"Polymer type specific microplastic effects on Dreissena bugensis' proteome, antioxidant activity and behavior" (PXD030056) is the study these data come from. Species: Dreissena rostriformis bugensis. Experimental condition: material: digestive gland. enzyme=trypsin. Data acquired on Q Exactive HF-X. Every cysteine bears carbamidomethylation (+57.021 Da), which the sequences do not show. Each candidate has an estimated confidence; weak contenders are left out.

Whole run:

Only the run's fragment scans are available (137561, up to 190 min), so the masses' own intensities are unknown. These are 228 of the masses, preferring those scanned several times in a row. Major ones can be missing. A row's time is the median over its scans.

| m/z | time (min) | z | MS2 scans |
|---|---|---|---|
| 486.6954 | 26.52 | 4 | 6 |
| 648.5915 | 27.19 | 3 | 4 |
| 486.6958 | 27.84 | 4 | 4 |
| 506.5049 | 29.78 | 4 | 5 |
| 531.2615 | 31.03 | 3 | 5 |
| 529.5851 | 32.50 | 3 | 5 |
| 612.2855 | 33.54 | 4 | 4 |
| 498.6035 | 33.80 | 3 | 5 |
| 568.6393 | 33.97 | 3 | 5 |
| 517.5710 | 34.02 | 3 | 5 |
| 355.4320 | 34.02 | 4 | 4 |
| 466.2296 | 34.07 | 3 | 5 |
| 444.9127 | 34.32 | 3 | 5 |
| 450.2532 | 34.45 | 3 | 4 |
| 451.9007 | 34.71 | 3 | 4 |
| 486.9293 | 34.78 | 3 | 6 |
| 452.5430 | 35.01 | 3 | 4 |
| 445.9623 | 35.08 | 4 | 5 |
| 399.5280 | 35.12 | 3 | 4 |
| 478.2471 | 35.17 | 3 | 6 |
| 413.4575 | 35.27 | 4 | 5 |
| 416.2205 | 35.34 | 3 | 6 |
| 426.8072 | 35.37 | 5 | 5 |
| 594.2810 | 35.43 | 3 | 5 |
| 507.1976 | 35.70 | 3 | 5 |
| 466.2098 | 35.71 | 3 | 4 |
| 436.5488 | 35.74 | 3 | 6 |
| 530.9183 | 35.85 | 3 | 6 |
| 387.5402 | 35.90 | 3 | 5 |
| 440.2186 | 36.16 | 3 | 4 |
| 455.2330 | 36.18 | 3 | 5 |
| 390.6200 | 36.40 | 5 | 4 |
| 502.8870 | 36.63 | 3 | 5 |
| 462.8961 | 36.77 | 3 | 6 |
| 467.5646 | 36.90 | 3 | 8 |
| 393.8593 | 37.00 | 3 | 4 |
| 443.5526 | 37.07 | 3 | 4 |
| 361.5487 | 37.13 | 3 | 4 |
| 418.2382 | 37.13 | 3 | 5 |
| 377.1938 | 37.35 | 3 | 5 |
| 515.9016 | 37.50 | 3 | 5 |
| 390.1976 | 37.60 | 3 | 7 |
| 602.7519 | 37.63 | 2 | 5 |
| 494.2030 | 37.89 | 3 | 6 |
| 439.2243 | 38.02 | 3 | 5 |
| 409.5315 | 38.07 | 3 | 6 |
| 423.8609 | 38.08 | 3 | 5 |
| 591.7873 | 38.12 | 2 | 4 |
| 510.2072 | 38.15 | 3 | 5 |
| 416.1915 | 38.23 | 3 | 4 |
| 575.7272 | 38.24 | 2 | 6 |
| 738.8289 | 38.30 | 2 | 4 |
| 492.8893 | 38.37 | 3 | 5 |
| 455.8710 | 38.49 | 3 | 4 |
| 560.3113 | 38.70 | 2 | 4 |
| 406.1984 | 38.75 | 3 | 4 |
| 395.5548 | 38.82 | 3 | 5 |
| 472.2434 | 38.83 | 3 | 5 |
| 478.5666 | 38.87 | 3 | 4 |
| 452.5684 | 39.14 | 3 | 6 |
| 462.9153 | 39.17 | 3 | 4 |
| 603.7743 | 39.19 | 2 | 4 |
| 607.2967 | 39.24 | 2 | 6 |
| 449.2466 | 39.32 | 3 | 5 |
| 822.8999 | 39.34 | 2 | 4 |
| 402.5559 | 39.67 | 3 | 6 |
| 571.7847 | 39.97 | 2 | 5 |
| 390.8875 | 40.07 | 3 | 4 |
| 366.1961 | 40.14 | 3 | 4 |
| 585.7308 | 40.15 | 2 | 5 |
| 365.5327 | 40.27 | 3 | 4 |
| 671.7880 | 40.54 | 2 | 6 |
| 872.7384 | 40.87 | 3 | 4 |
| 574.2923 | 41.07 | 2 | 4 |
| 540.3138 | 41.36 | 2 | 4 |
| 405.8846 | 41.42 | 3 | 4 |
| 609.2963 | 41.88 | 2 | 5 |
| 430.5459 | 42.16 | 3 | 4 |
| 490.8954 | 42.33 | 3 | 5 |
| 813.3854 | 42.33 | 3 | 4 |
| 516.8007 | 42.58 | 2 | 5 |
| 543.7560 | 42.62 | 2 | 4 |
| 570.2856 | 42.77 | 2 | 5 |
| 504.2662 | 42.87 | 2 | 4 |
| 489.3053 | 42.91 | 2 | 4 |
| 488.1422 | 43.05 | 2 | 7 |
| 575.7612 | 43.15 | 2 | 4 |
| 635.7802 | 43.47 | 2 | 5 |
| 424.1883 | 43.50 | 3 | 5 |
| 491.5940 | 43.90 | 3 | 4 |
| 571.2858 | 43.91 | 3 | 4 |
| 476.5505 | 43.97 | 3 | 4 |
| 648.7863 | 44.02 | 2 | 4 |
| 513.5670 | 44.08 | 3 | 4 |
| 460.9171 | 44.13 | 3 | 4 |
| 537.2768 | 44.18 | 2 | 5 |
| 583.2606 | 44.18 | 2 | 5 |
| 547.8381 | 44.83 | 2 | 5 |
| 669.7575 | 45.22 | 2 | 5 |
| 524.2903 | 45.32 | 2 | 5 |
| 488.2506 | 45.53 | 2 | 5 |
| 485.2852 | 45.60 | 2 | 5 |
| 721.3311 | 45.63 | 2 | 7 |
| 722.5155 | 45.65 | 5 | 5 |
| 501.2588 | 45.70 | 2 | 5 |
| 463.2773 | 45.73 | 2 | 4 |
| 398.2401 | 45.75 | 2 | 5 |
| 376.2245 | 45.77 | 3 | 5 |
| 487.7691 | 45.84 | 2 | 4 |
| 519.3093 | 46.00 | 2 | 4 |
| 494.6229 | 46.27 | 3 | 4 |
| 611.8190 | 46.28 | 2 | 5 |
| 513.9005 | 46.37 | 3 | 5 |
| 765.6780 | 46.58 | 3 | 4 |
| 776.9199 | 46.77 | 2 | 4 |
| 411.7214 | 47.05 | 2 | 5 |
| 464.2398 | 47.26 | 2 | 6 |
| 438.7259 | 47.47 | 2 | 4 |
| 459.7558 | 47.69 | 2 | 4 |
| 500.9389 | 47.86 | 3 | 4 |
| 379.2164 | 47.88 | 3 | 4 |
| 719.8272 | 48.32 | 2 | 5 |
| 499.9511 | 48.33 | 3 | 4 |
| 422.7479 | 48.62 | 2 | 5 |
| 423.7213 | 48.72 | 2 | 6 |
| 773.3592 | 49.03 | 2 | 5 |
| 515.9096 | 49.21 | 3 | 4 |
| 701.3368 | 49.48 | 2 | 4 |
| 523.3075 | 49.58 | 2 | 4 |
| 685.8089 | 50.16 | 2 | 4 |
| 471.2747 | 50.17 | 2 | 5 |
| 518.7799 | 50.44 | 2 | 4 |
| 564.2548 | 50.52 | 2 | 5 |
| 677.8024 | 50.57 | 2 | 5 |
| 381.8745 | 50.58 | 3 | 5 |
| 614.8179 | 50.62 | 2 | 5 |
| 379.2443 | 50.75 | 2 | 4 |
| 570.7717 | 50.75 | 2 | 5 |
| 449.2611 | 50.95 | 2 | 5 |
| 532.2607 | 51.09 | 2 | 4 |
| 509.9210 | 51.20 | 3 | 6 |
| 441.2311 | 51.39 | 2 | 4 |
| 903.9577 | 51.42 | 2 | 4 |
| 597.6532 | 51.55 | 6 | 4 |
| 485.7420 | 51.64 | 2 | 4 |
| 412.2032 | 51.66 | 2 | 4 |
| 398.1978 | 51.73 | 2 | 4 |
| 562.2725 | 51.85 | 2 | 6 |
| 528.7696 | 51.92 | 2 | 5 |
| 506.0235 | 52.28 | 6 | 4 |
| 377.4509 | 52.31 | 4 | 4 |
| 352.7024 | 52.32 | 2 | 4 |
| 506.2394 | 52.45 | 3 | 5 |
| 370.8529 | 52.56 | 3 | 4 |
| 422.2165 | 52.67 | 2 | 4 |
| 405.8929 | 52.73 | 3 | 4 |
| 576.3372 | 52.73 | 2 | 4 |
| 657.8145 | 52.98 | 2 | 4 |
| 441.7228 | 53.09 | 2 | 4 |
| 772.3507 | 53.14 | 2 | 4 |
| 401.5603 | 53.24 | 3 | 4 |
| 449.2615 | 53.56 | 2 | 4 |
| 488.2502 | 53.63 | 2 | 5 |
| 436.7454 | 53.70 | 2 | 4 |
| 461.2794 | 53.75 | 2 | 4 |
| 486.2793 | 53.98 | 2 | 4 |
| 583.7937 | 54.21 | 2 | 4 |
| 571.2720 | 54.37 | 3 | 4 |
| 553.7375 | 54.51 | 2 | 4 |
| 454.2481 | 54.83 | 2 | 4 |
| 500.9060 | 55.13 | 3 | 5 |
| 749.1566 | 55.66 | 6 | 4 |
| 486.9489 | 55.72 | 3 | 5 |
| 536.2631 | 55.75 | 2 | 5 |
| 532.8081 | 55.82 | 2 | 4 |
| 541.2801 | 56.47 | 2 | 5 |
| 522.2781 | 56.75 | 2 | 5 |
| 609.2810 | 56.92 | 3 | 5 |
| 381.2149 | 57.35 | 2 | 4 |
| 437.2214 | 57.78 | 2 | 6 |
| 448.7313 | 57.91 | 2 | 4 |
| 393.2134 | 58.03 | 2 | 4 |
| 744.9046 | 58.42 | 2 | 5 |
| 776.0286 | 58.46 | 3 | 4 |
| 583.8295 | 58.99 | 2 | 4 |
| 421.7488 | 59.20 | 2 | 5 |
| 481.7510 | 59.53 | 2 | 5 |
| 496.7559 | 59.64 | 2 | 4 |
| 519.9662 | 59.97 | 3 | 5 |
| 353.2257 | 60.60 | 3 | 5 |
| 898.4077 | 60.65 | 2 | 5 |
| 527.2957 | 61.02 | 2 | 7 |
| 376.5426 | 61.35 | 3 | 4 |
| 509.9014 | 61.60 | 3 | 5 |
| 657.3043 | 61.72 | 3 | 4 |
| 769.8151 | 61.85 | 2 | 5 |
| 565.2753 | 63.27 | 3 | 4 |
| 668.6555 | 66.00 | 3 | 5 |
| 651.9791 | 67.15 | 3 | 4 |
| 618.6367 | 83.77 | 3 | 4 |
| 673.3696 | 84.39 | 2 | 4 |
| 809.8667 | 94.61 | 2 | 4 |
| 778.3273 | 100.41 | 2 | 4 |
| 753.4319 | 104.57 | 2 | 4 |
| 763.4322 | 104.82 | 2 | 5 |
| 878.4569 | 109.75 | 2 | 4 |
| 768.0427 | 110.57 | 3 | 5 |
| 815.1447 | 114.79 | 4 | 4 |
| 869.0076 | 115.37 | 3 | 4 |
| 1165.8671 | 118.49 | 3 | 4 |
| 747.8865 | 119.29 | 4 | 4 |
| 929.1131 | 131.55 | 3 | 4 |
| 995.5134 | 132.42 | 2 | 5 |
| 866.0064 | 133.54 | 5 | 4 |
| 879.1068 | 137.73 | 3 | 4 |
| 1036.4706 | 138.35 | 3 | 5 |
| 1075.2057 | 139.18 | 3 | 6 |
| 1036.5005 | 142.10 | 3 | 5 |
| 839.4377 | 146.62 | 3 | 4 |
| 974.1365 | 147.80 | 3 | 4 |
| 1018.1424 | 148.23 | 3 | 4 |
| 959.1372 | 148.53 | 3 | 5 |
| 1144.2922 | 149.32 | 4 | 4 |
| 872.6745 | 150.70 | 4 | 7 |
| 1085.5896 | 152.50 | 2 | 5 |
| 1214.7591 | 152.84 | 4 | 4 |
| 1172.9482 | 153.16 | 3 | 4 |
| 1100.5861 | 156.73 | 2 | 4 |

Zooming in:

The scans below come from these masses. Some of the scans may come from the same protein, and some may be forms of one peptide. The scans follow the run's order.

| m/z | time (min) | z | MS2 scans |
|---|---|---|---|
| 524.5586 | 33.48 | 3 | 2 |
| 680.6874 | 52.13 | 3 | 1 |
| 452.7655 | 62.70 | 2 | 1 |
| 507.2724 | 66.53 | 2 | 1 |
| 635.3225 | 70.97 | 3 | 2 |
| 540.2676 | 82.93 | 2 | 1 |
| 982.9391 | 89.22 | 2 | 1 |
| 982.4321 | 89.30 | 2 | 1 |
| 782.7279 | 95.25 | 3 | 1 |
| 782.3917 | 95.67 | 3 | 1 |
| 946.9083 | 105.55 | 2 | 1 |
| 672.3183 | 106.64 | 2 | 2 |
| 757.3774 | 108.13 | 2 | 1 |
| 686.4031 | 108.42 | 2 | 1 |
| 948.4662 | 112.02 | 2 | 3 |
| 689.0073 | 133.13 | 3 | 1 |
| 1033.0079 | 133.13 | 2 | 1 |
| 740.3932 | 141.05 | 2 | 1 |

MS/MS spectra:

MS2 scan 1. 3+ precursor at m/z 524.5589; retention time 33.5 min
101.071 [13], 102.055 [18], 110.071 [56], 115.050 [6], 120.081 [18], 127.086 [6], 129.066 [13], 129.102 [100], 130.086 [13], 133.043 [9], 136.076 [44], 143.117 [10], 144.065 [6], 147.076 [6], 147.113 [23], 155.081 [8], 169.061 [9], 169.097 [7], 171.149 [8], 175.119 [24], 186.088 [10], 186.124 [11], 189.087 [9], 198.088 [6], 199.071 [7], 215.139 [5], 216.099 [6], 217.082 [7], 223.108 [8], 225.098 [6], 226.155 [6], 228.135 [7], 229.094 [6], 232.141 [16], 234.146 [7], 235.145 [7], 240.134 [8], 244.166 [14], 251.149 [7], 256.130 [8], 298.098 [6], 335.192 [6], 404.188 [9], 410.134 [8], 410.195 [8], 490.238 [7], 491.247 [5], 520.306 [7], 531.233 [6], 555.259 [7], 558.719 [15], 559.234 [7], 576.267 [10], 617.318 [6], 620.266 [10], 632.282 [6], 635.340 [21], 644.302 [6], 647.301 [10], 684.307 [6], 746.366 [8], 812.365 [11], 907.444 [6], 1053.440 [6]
Putative peptide: GGGGGGIGGNHMTDGS(+27.99)GR
Chance of being right: 70%
Not ruled out: another sequence or form [30%]
Protein: Uncharacterized protein (DPMN_079463, A0A9D3YP32, Dreissena polymorpha), if the peptide is right
Annotated peaks: imm. H 110.071, y1 175.119, y2 232.141, y6 620.266, y4 404.188, internal GGI 228.135, b4 229.094, b2 115.050, b10 684.307

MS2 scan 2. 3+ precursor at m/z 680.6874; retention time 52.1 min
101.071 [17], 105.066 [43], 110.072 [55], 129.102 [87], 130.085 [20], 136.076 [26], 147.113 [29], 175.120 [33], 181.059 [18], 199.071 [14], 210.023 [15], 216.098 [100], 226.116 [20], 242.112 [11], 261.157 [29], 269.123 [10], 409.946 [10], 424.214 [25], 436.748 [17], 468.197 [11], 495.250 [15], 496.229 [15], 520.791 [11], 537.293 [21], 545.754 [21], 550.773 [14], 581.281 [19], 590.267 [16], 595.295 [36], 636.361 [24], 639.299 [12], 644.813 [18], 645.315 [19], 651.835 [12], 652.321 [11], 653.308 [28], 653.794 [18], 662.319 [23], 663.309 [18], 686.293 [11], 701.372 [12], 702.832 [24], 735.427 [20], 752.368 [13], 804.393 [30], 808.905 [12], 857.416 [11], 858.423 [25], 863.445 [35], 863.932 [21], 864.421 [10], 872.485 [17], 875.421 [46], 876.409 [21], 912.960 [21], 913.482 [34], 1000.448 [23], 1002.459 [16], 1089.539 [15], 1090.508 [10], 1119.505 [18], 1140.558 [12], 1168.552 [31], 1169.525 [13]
Putative peptide: SQVTCRPGNPAHVVLYNK
Chance of being right: 99%
Not ruled out: none close
Protein: Uncharacterized protein (DPMN_079463, A0A9D3YP32, Dreissena polymorpha)
Annotated peaks: b2 216.098, y1-H2O 129.102, imm. H 110.072, y15 2+ 863.445, b11 1168.552, y14-NH3 2+ 804.393, y1 147.113, y2 261.157, b12 2+ 653.308, imm. Y 136.076, y3 424.214, b13 2+ 702.832, y5 636.361, b9 1000.448, y16 2+ 912.960, y4 537.293, y1-NH3 130.085, y6 735.427, imm. Q 101.071, y7 2+ 436.748, y7 872.485, b2-NH3 199.071, b14 2+ 752.368, b15 2+ 808.905, y9 2+ 520.791, internal PGN 269.123

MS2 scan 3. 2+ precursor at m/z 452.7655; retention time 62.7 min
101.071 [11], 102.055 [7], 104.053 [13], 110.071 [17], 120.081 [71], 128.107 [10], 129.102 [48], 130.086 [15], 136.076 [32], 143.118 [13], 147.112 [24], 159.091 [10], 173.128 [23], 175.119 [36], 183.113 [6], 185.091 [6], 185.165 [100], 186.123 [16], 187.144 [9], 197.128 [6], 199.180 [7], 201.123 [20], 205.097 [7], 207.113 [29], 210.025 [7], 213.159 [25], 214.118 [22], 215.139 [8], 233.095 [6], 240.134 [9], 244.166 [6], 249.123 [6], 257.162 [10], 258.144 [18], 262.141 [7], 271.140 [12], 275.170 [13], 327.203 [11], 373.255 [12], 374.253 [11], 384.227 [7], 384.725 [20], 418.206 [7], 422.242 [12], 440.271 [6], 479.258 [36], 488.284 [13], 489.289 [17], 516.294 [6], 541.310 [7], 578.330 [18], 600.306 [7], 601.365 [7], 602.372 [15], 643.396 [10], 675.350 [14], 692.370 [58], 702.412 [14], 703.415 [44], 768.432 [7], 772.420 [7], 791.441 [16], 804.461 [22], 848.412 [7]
Putative peptide: LVNVGFQK
Chance of being right: 99%
Not ruled out: none close
Protein: Uncharacterized protein (DPMN_079463, A0A9D3YP32, Dreissena polymorpha)
Annotated peaks: a2 185.165, imm. F 120.081, y6 692.370, y1-H2O 129.102, y4 479.258, b2 213.159, y1 147.112, internal VN 214.118, y5 578.330, y2-NH3 258.144, y7 791.441, internal VN-CO 186.123, y1-NH3 130.086, y6-NH3 675.350, y2 275.170, internal NVG 271.140, y3 422.242, b3 327.203, imm. Q 101.071, y2-H2O 257.162, y4 2+ 240.134, internal NVGF 418.206, internal GF 205.097

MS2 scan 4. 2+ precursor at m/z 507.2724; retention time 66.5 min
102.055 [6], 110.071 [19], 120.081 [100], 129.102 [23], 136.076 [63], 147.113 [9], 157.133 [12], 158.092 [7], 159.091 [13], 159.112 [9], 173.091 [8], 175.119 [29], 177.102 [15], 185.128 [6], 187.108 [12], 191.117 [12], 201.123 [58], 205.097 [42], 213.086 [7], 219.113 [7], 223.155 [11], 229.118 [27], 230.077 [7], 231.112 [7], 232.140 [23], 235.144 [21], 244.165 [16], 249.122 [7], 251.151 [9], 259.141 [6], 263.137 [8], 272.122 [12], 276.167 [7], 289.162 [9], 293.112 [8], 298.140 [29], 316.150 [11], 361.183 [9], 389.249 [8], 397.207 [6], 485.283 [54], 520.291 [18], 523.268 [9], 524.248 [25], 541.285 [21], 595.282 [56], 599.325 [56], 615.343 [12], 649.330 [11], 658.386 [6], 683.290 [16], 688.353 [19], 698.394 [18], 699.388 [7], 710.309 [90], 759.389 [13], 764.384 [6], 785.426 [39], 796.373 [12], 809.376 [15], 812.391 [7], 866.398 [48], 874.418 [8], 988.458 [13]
Putative peptide: DLSVNPVGGR
Chance of being right: 99%
Not ruled out: none close
Protein: Uncharacterized protein (DPMN_079463, A0A9D3YP32, Dreissena polymorpha)
Annotated peaks: a2 201.123, y6 599.325, y5 485.283, y8 785.426, y1 175.119, b3-H2O 298.140, b2 229.118, y2 232.140, y7 698.394, b3 316.150, y3 289.162, y1-NH3 158.092, b4-H2O 397.207

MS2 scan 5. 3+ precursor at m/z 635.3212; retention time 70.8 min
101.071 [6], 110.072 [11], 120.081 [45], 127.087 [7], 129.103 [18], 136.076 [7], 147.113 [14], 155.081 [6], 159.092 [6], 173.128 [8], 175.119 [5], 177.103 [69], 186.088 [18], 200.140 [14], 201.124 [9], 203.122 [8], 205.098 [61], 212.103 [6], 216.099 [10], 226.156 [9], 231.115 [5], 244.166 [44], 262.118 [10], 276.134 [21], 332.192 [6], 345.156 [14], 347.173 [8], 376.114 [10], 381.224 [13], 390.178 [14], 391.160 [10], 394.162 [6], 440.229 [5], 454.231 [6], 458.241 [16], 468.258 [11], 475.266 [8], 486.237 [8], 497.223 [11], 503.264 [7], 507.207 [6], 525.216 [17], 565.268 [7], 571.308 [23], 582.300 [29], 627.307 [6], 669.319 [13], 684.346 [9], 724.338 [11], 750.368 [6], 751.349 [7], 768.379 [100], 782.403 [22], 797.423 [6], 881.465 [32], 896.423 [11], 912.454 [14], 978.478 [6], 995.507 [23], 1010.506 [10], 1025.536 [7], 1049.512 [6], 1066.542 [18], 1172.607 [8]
Putative peptide: LSTSQSQFIDLSQHGQK
Chance of being right: 90%
Not ruled out: none close
Protein: a variant or close relative of Uncharacterized protein (DPMN_079463, A0A9D3YP32, Dreissena polymorpha)
Annotated peaks: imm. F 120.081, y1-H2O 129.103, y8 912.454, y1 147.113, imm. H 110.072, y6 684.346, b2 201.124, y10 1172.607, a2 173.128, y9 1025.536, imm. Q 101.071, y3 332.192, y7 797.423
Probably co-isolated: GFANIWNSHPK, charge 2, m/z 635.82; its peaks: b2 205.098, y2 244.166, b3 276.134, y3 381.224, b4 390.178, y4 468.258, b5 503.264, y5 582.300, y6 768.379, y7 881.465, y8 995.507, y9 1066.542

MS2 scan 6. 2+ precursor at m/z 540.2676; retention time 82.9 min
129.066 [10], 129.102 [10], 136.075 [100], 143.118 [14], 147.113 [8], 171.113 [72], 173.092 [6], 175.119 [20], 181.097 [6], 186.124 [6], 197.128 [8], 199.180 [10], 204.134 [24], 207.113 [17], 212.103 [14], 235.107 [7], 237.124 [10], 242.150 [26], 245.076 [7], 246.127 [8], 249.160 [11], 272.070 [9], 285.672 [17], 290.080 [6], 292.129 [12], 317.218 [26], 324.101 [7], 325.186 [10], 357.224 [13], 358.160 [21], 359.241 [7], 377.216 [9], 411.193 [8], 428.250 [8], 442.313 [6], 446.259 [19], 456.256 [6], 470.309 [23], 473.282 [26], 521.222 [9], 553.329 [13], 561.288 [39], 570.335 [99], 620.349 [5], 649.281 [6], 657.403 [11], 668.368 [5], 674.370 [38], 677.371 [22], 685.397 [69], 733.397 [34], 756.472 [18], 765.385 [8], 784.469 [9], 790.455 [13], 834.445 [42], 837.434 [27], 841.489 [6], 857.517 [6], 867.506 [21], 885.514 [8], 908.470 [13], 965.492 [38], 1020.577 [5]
Putative peptide: ECLGFALNR
Chance of being right: 90%
Not ruled out: none close
Protein: Lambda-crystallin (DPMN_044578, A0A9D4HZ29, Dreissena polymorpha)
Annotated peaks: y4 473.282, y6 677.371, y1 175.119, y7 790.455, b2-H2O 272.070, b2 290.080, y4-NH3 456.256, y5 620.349
Probably co-isolated: RSILTNVTYPNLAR, charge 3, m/z 539.97; its peaks: b3 357.224, y3 359.241, b4 470.309, y5 570.335, b6 685.397, y6 733.397, b7 784.469, y7 834.445, b8 885.514

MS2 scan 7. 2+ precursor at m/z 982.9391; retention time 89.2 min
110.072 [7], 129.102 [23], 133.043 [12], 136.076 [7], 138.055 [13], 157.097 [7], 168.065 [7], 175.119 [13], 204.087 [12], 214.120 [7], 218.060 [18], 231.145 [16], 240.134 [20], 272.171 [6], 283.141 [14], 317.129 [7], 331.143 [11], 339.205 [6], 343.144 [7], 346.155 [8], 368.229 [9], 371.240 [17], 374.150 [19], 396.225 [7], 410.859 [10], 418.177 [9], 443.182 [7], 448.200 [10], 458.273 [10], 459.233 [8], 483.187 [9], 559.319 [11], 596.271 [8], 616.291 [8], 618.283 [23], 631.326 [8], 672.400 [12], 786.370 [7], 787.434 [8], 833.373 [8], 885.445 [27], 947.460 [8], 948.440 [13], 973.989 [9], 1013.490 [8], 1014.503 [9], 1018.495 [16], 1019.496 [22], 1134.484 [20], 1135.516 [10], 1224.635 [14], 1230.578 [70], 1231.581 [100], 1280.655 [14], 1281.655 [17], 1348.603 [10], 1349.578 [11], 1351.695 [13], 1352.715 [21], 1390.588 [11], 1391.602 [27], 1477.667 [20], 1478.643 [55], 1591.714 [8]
Putative peptide: GVGCISCPDACDLTSPVR isolated at M+1
Chance of being right: 99%
Not ruled out: none close
Protein: Uncharacterized protein (DPMN_079463, A0A9D3YP32, Dreissena polymorpha)
Annotated peaks: y11 iso1 1231.581, y11 1230.578, y12 iso1 1391.602, a2 129.102, y9 iso1 1019.496, y13 1477.667, b4 374.150, y3 371.240, y9 1018.495, y1 175.119, y6 672.400, imm. C(cam) 133.043, y5 559.319, internal GCI 331.143, y12 1390.588, y4 458.273, internal GCIS 418.177, a4 346.155, y7 787.434, y8 947.460, internal VGC 317.129, b3 214.120, b2 157.097

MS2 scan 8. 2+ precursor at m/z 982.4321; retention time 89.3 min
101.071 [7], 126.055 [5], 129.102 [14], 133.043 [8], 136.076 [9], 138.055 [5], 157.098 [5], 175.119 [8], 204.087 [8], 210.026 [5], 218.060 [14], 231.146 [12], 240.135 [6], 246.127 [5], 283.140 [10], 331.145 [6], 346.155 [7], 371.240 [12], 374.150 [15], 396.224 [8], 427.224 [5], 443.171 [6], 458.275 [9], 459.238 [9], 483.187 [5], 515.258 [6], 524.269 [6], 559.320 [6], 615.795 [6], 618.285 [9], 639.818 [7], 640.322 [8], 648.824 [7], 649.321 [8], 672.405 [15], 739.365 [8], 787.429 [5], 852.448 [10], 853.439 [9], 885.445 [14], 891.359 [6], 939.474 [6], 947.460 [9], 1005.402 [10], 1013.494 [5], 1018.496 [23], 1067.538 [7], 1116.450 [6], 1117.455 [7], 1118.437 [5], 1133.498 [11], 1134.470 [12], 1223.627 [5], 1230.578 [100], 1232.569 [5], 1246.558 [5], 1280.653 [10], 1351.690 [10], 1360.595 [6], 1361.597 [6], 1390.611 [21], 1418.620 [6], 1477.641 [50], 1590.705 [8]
Putative peptide: GVGCISCPDACDLTSPVR
Chance of being right: 99%
Not ruled out: none close
Protein: Uncharacterized protein (DPMN_079463, A0A9D3YP32, Dreissena polymorpha)
Annotated peaks: y11 1230.578, y13 1477.641, y9 1018.496, y12 1390.611, y6 672.405, b4 374.150, internal GC 218.060, a2 129.102, y3 371.240, y4 458.275, y8 947.460, imm. C(cam) 133.043, y1 175.119, a4 346.155, y11 2+ 615.795, y5 559.320, internal GCI 331.145, y7 787.429, b2 157.098

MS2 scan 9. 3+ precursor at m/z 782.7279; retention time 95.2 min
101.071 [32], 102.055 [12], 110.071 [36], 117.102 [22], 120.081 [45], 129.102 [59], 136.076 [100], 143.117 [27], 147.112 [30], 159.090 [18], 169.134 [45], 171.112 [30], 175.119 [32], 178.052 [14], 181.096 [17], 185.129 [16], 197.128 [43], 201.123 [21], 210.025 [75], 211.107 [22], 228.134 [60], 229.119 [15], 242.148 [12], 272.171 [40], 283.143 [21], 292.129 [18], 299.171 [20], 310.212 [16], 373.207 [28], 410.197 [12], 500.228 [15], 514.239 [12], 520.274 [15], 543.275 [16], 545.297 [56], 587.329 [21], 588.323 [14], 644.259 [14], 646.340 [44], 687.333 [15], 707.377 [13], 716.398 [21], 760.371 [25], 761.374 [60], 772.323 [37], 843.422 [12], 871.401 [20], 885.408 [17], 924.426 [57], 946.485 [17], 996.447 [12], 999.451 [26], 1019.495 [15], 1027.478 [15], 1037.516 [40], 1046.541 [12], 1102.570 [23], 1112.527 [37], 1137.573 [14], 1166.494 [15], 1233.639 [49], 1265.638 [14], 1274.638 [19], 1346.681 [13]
Putative peptide: VQEETFHQIPVLYDTPTAEK isolated at M+1
Chance of being right: 99%
Not ruled out: none close
Protein: Lambda-crystallin (DPMN_044578, A0A9D4HZ29, Dreissena polymorpha)
Annotated peaks: imm. Y 136.076, y7 761.374, b2 228.134, y1-H2O 129.102, y8 924.426, y5 545.297, y11 1233.639, internal PV-CO 169.134, imm. F 120.081, y6 646.340, internal PV 197.128, y9 1037.516, b9 1112.527, imm. H 110.071, imm. Q 101.071, y1 147.112, b8 999.451, b2-NH3 211.107, b7 871.401, internal IPV 310.212, y9-H2O 1019.495, b8 2+ 500.228, imm. E 102.055, internal TFHQ 514.239, internal QI 242.148

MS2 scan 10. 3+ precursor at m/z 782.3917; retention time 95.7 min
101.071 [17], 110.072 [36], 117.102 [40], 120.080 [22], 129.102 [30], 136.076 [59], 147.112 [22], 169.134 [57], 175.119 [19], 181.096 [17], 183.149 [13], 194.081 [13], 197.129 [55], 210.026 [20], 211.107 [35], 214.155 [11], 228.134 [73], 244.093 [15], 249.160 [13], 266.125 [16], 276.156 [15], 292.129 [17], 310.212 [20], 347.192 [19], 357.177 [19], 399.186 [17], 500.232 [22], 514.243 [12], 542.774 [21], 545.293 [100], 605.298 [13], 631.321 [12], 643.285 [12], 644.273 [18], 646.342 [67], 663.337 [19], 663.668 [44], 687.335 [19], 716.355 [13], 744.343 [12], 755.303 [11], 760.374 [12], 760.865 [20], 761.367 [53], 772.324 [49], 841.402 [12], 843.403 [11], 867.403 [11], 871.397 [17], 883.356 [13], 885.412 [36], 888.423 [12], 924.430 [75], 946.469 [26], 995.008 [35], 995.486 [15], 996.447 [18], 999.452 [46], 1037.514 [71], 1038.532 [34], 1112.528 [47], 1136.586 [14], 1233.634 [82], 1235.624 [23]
Putative peptide: VQEETFHQIPVLYDTPTAEK
Chance of being right: 99%
Not ruled out: none close
Protein: Lambda-crystallin (DPMN_044578, A0A9D4HZ29, Dreissena polymorpha)
Annotated peaks: y5 545.293, y11 1233.634, y8 924.430, b2 228.134, y9 1037.514, y6 646.342, imm. Y 136.076, internal PV-CO 169.134, internal PV 197.129, y7 761.367, b9 1112.528, b8 999.452, y17 3+ 663.668, imm. H 110.072, b2-NH3 211.107, y17 2+ 995.008, y1-H2O 129.102, b8 2+ 500.232, imm. F 120.080, y1 147.112, internal IPV 310.212, y3 347.192, b3 357.177, imm. Q 101.071, b7 871.397, internal PTAE 399.186, internal HQ 266.125, y2 276.156, y10 1136.586, b10 2+ 605.298, y7-NH3 744.343, internal TFHQ 514.243, a7 843.403

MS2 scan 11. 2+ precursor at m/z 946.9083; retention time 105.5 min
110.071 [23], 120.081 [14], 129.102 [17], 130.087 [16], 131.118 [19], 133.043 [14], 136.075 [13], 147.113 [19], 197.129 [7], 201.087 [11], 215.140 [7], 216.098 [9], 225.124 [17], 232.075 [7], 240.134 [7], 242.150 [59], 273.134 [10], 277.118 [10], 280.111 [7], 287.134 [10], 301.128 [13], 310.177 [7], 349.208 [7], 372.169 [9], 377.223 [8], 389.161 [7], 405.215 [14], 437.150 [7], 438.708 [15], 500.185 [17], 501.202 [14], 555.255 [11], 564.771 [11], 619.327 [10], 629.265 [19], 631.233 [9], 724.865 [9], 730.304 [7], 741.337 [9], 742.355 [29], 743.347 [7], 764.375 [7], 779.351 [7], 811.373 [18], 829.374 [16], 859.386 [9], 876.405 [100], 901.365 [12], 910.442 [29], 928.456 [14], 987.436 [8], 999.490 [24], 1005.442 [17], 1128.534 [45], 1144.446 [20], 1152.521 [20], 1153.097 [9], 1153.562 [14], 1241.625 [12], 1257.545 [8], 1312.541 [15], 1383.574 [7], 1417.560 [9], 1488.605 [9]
Putative peptide: IQYACINECWNMYK
Chance of being right: 99%
Not ruled out: none close
Protein: Lambda-crystallin (DPMN_044578, A0A9D4HZ29, Dreissena polymorpha)
Annotated peaks: b2 242.150, y8 1144.446, y1 147.113, y9 2+ 629.265, b2-NH3 225.124, y1-H2O 129.102, y1-NH3 130.087, b3 405.215, imm. C(cam) 133.043, imm. Y 136.075, y6 901.365, y4 555.255, y11 1488.605, y10 1417.560, y5 741.337, y9 1257.545, a3 377.223, y2 310.177

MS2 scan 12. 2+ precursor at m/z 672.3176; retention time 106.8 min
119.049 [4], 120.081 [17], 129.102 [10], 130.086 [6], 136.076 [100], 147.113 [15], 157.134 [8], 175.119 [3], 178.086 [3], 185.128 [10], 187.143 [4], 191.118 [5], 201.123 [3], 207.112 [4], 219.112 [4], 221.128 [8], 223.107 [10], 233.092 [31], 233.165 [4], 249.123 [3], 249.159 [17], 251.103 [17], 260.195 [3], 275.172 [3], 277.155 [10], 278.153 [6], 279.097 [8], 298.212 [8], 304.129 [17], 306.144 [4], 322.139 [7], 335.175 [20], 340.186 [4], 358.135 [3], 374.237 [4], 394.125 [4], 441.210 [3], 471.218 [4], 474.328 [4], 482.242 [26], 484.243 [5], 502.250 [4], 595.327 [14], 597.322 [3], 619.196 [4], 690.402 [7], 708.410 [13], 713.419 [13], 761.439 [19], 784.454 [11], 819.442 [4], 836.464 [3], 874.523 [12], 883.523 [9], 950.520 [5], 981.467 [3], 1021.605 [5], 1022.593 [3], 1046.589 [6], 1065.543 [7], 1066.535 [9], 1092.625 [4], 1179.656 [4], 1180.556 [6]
Putative peptide: not identified
Several fragments fit a peptide of similar m/z: YSAFLASETLIK, charge 2, m/z 671.87; its peaks: y1 147.113, b2 251.103, y2 260.195, b3 322.139, y4 474.328, y6 690.402, y7 761.439, y8 874.523, y10 1092.625, y11 1179.656

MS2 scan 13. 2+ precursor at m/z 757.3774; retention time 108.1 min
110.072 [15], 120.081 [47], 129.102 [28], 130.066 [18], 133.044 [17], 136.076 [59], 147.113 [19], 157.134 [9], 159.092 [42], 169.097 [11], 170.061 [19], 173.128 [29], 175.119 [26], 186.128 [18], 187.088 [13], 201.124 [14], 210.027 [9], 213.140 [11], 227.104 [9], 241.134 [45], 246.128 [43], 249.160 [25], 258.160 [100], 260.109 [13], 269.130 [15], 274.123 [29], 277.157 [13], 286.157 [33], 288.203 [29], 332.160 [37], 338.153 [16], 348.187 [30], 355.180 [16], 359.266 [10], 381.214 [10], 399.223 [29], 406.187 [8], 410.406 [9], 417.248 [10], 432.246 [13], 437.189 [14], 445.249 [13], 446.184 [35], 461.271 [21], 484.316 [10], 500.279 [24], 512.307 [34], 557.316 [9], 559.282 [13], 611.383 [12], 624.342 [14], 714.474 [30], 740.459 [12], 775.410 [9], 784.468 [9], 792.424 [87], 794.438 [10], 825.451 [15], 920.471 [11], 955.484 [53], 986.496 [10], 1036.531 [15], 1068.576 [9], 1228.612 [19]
Putative peptide: WVCIYPAYINSK
Chance of being right: 99%
Not ruled out: none close
Protein: Signal recognition particle 19 kDa protein (DPMN_150359, A0A9D4J5X3, Dreissena polymorpha)
Annotated peaks: a2 258.160, y7 792.424, imm. Y 136.076, y8 955.484, imm. W 159.092, internal YPA 332.160, b3 446.184, b2 286.157, y3 348.187, y1-H2O 129.102, y4 461.271, y10 1228.612, y1 147.113, imm. C(cam) 133.044, y5 624.342, internal CIY 437.189, y7-NH3 775.410, y9 1068.576

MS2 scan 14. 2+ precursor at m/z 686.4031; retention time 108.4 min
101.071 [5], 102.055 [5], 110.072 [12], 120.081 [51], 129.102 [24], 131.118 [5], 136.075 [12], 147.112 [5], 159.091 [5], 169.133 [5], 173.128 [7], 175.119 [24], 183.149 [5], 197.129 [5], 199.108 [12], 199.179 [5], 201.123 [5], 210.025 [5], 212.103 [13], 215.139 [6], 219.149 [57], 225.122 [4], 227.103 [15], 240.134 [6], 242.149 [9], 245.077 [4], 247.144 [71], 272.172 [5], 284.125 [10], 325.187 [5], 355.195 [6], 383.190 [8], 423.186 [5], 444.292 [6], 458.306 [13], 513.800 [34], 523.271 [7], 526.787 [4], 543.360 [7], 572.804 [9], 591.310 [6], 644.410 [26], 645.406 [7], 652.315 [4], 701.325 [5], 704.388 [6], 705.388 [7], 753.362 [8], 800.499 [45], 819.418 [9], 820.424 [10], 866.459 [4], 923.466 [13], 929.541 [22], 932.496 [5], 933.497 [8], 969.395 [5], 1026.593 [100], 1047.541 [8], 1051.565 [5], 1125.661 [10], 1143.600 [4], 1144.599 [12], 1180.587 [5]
Putative peptide: FVVPEGVTVVVAR
Chance of being right: 99%
Not ruled out: none close
Protein: Uncharacterized protein (DPMN_079463, A0A9D3YP32, Dreissena polymorpha)
Annotated peaks: y10 1026.593, b2 247.144, a2 219.149, imm. F 120.081, y8 800.499, y10 2+ 513.800, y6 644.410, y1 175.119, y9 929.541, internal PE 227.103, internal PE-CO 199.108, internal PEG 284.125, y11 1125.661, internal VPEG 383.190, internal VT-CO 173.128, y5 543.360, y4 444.292, imm. E 102.055, internal VP 197.129, internal VT 201.123, internal VP-CO 169.133

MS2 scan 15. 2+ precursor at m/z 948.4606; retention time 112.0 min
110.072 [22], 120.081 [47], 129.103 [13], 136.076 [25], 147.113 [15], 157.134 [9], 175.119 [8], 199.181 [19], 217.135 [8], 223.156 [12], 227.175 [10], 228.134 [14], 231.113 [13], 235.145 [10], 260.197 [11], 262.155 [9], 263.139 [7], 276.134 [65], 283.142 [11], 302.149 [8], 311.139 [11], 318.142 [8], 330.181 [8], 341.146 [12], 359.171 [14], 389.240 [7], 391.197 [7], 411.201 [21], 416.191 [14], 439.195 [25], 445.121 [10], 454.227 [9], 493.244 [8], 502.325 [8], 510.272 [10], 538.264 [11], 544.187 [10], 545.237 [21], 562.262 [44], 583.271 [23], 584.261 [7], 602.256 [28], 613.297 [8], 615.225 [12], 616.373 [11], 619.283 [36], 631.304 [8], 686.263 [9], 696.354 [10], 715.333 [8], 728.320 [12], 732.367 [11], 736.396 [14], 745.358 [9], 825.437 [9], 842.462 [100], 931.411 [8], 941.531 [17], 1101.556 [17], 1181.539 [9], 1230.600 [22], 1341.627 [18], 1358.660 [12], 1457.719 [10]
Putative peptide: GAFYVQECVPENLELK
Chance of being right: 99%
Not ruled out: none close
Protein: Lambda-crystallin (DPMN_044578, A0A9D4HZ29, Dreissena polymorpha)
Annotated peaks: y7 842.462, b3 276.134, imm. F 120.081, imm. Y 136.076, b4 439.195, internal PENLE 583.271, y10 1230.600, a4 411.201, y11-NH3 1341.627, y9 1101.556, y8 941.531, y1 147.113, internal VQ 228.134, y1-H2O 129.103, y11 1358.660, internal PEN 341.146, b5 538.264, y5 616.373, internal FY-CO 283.142, internal FY 311.139, y2 260.197, internal PENLEL 696.354, internal YV-CO 235.145, a5 510.272, y12 1457.719, internal PENL 454.227, y7-NH3 825.437, y4 502.325, y3 389.240, internal YV 263.139, internal YVQ 391.197

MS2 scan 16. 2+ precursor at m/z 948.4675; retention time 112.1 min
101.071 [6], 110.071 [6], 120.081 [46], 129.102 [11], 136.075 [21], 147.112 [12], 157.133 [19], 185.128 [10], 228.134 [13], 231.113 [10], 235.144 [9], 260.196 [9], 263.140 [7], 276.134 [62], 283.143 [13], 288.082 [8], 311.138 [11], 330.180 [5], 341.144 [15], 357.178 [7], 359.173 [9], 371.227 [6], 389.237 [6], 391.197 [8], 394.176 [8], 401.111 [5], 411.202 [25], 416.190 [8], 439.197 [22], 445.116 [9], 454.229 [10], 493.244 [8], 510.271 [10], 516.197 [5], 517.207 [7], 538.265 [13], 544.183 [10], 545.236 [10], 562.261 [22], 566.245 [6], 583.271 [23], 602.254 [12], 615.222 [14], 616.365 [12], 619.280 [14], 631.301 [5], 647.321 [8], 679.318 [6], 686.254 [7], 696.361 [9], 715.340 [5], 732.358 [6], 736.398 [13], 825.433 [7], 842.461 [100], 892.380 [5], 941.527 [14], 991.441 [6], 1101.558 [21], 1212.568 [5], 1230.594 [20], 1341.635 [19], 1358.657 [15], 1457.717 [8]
The same precursor as scan 15 and at about the same time. The peaks in common include scan 15's y3, y5, y7, y8, y9, y10, y11 and y12.
Putative peptide: GAFYVQECVPENLELK
Chance of being right: 99%
Not ruled out: none close
Protein: Lambda-crystallin (DPMN_044578, A0A9D4HZ29, Dreissena polymorpha)
Annotated peaks: y7 842.461, b3 276.134, imm. F 120.081, a4 411.202, internal PENLE 583.271, b4 439.197, imm. Y 136.075, y9 1101.558, y10 1230.594, y11-NH3 1341.635, y11 1358.657, internal PEN 341.144, y8 941.527, internal VQ 228.134, b5 538.265, internal FY-CO 283.143, y5 616.365, y1 147.112, internal FY 311.138, y1-H2O 129.102, a5 510.271, internal PENL 454.229, internal YV-CO 235.144, y2 260.196, y12 1457.717, internal YVQ 391.197, y7-NH3 825.433, internal YV 263.140, internal VQEC 517.207, internal VQE 357.178, a2 101.071, y3-H2O 371.227, y3 389.237

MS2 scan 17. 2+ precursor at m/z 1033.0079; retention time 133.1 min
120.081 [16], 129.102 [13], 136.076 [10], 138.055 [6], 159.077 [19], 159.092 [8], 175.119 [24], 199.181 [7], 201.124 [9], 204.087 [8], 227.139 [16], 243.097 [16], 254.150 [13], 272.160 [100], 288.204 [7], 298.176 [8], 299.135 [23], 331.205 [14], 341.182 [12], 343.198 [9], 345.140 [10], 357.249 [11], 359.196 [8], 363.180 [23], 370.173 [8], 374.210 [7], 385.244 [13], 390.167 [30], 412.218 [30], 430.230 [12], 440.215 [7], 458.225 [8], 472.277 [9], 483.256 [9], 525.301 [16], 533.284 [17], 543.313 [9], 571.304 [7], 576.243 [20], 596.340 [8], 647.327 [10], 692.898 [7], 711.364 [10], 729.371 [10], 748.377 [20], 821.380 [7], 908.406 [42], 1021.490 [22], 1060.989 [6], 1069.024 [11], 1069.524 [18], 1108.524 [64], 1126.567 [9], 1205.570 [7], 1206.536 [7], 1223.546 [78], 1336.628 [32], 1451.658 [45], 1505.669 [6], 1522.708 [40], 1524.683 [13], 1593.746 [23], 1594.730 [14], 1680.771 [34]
Putative peptide: TGLLSAADIDSLCTNGLGMR
Chance of being right: 99%
Not ruled out: none close
Protein: Lambda-crystallin (DPMN_044578, A0A9D4HZ29, Dreissena polymorpha)
Annotated peaks: b3 272.160, y11 1223.546, y10 1108.524, y13 1451.658, y8 908.406, y14 1522.708, y16 1680.771, y12 1336.628, y1 175.119, y3 363.180, y15 1593.746, y9 1021.490, y7 748.377, b2 159.077, y5 533.284, b6-H2O 525.301, b3-H2O 254.150, b4 385.244, a4 357.249, b8-H2O 711.364, internal SAAD 345.140, y6 647.327, b8 729.371, internal LS 201.124, b6 543.313, b5 472.277, internal LSAA 343.198, b7-H2O 596.340, y11-NH3 1206.536, y14-NH3 1505.669

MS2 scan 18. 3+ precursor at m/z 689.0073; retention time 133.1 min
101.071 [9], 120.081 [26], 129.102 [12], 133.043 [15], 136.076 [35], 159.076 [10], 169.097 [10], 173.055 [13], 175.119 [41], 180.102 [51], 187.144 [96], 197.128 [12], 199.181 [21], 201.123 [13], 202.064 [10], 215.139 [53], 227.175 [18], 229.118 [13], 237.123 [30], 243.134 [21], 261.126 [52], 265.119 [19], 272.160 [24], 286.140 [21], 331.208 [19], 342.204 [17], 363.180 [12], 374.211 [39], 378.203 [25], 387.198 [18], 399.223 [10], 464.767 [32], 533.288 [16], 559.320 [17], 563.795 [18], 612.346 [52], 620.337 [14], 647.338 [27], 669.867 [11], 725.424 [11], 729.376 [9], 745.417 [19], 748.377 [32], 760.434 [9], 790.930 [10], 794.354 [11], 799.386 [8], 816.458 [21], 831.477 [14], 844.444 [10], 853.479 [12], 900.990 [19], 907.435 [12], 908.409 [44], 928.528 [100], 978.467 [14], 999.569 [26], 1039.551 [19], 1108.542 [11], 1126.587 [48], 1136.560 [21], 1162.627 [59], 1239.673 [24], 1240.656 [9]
The same neutral mass as scan 17, in a different charge state and at about the same time. Shared peaks include scan 17's b8, y1, y3, y5, y6, y7, y8 and y10.
Putative peptide: TGLLSAADIDSLCTNGLGMR
Chance of being right: 90%
Not ruled out: none close
Protein: Lambda-crystallin (DPMN_044578, A0A9D4HZ29, Dreissena polymorpha)
Annotated peaks: y8 908.409, y1 175.119, y7 748.377, y6 647.338, b3 272.160, y5 533.288, imm. C(cam) 133.043, y3 363.180, y10 1108.542, b2 159.076, b8 729.376
Probably co-isolated: TYLSTDRDALIASVLDGVR, charge 3, m/z 689.03; its peaks: b2 265.119, y3 331.208, b3 378.203, y5 559.320, y7 745.417, y8 816.458, b10 1136.560

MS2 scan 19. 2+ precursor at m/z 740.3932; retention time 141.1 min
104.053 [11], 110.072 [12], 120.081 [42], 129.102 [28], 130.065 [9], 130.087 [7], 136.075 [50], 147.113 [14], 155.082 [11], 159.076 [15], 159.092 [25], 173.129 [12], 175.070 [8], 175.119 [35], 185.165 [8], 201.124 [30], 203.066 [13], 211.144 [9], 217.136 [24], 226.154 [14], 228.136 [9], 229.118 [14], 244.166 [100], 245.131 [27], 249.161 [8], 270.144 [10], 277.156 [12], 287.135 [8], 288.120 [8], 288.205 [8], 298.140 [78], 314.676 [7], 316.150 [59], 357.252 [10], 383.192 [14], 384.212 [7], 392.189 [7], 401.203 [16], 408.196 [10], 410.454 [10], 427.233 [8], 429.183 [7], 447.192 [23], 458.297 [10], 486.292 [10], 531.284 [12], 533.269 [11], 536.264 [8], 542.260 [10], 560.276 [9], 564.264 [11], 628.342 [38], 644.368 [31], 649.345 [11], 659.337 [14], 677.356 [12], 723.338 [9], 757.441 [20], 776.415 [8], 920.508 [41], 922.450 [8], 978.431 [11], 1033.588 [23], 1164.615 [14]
Putative peptide: DSIMLYVGE(+14.02)TIPK
Chance of being right: 50%
Not ruled out: another sequence or form [50%]
Protein: Signal recognition particle 19 kDa protein (DPMN_150359, A0A9D4J5X3, Dreissena polymorpha), if the peptide is right
Annotated peaks: y2 244.166, b3-H2O 298.140, b3 316.150, imm. Y 136.075, y8 920.508, internal SI 201.124, y1-H2O 129.102, internal IM 245.131, internal IM-CO 217.136, y9 1033.588, b4 447.192, y7 757.441, internal VGE(+14.02)T 401.203, y2-H2O 226.154, y1 147.113, b2 203.066, internal SI-CO 173.129, internal LY 277.156, imm. M 104.053, internal MLY 408.196, y3 357.252, y4 458.297, b5-H2O 542.260, b5 560.276, internal IP 211.144, b6 723.338, internal LY-CO 249.161, a2 175.070, y1-NH3 130.087, b4-H2O 429.183

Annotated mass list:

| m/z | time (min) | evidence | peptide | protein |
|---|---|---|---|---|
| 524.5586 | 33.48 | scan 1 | GGGGGGIGGNHMTDGS(+27.99)GR (uncertain) | Uncharacterized protein (A0A9D3YP32), if the peptide is right |
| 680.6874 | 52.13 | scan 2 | SQVTCRPGNPAHVVLYNK | Uncharacterized protein (A0A9D3YP32) |
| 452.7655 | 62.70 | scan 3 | LVNVGFQK | Uncharacterized protein (A0A9D3YP32) |
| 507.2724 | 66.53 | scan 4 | DLSVNPVGGR | Uncharacterized protein (A0A9D3YP32) |
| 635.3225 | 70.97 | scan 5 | LSTSQSQFIDLSQHGQK | a variant or close relative of Uncharacterized protein (A0A9D3YP32) |
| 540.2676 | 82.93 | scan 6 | ECLGFALNR | Lambda-crystallin (A0A9D4HZ29) |
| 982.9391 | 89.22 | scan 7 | GVGCISCPDACDLTSPVR isolated at M+1 | Uncharacterized protein (A0A9D3YP32) |
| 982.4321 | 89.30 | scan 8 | GVGCISCPDACDLTSPVR | Uncharacterized protein (A0A9D3YP32) |
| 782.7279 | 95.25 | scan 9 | VQEETFHQIPVLYDTPTAEK isolated at M+1 | Lambda-crystallin (A0A9D4HZ29) |
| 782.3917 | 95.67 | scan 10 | VQEETFHQIPVLYDTPTAEK | Lambda-crystallin (A0A9D4HZ29) |
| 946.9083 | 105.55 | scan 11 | IQYACINECWNMYK | Lambda-crystallin (A0A9D4HZ29) |
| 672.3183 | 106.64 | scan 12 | unlabelled | - |
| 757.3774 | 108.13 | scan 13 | WVCIYPAYINSK | Signal recognition particle 19 kDa protein (A0A9D4J5X3) |
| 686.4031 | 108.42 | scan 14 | FVVPEGVTVVVAR | Uncharacterized protein (A0A9D3YP32) |
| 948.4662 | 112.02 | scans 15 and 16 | GAFYVQECVPENLELK | Lambda-crystallin (A0A9D4HZ29) |
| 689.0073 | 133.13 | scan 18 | TGLLSAADIDSLCTNGLGMR | Lambda-crystallin (A0A9D4HZ29) |
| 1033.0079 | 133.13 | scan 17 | TGLLSAADIDSLCTNGLGMR | Lambda-crystallin (A0A9D4HZ29) |
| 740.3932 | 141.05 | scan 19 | DSIMLYVGE(+14.02)TIPK (uncertain) | Signal recognition particle 19 kDa protein (A0A9D4J5X3), if the peptide is right |

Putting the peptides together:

- Scans 2, 3, 4, 5, 7, 8 and 14: 6 peptides of Uncharacterized protein (DPMN_079463, A0A9D3YP32, Dreissena polymorpha) or of its close relatives. Scan 1 may belong here too.
- Scans 6, 9, 10, 11, 15, 16, 17 and 18: 5 peptides of Lambda-crystallin (DPMN_044578, A0A9D4HZ29, Dreissena polymorpha). These scans cover residues 89-104, 191-233 and 264-283 of its 327 residues.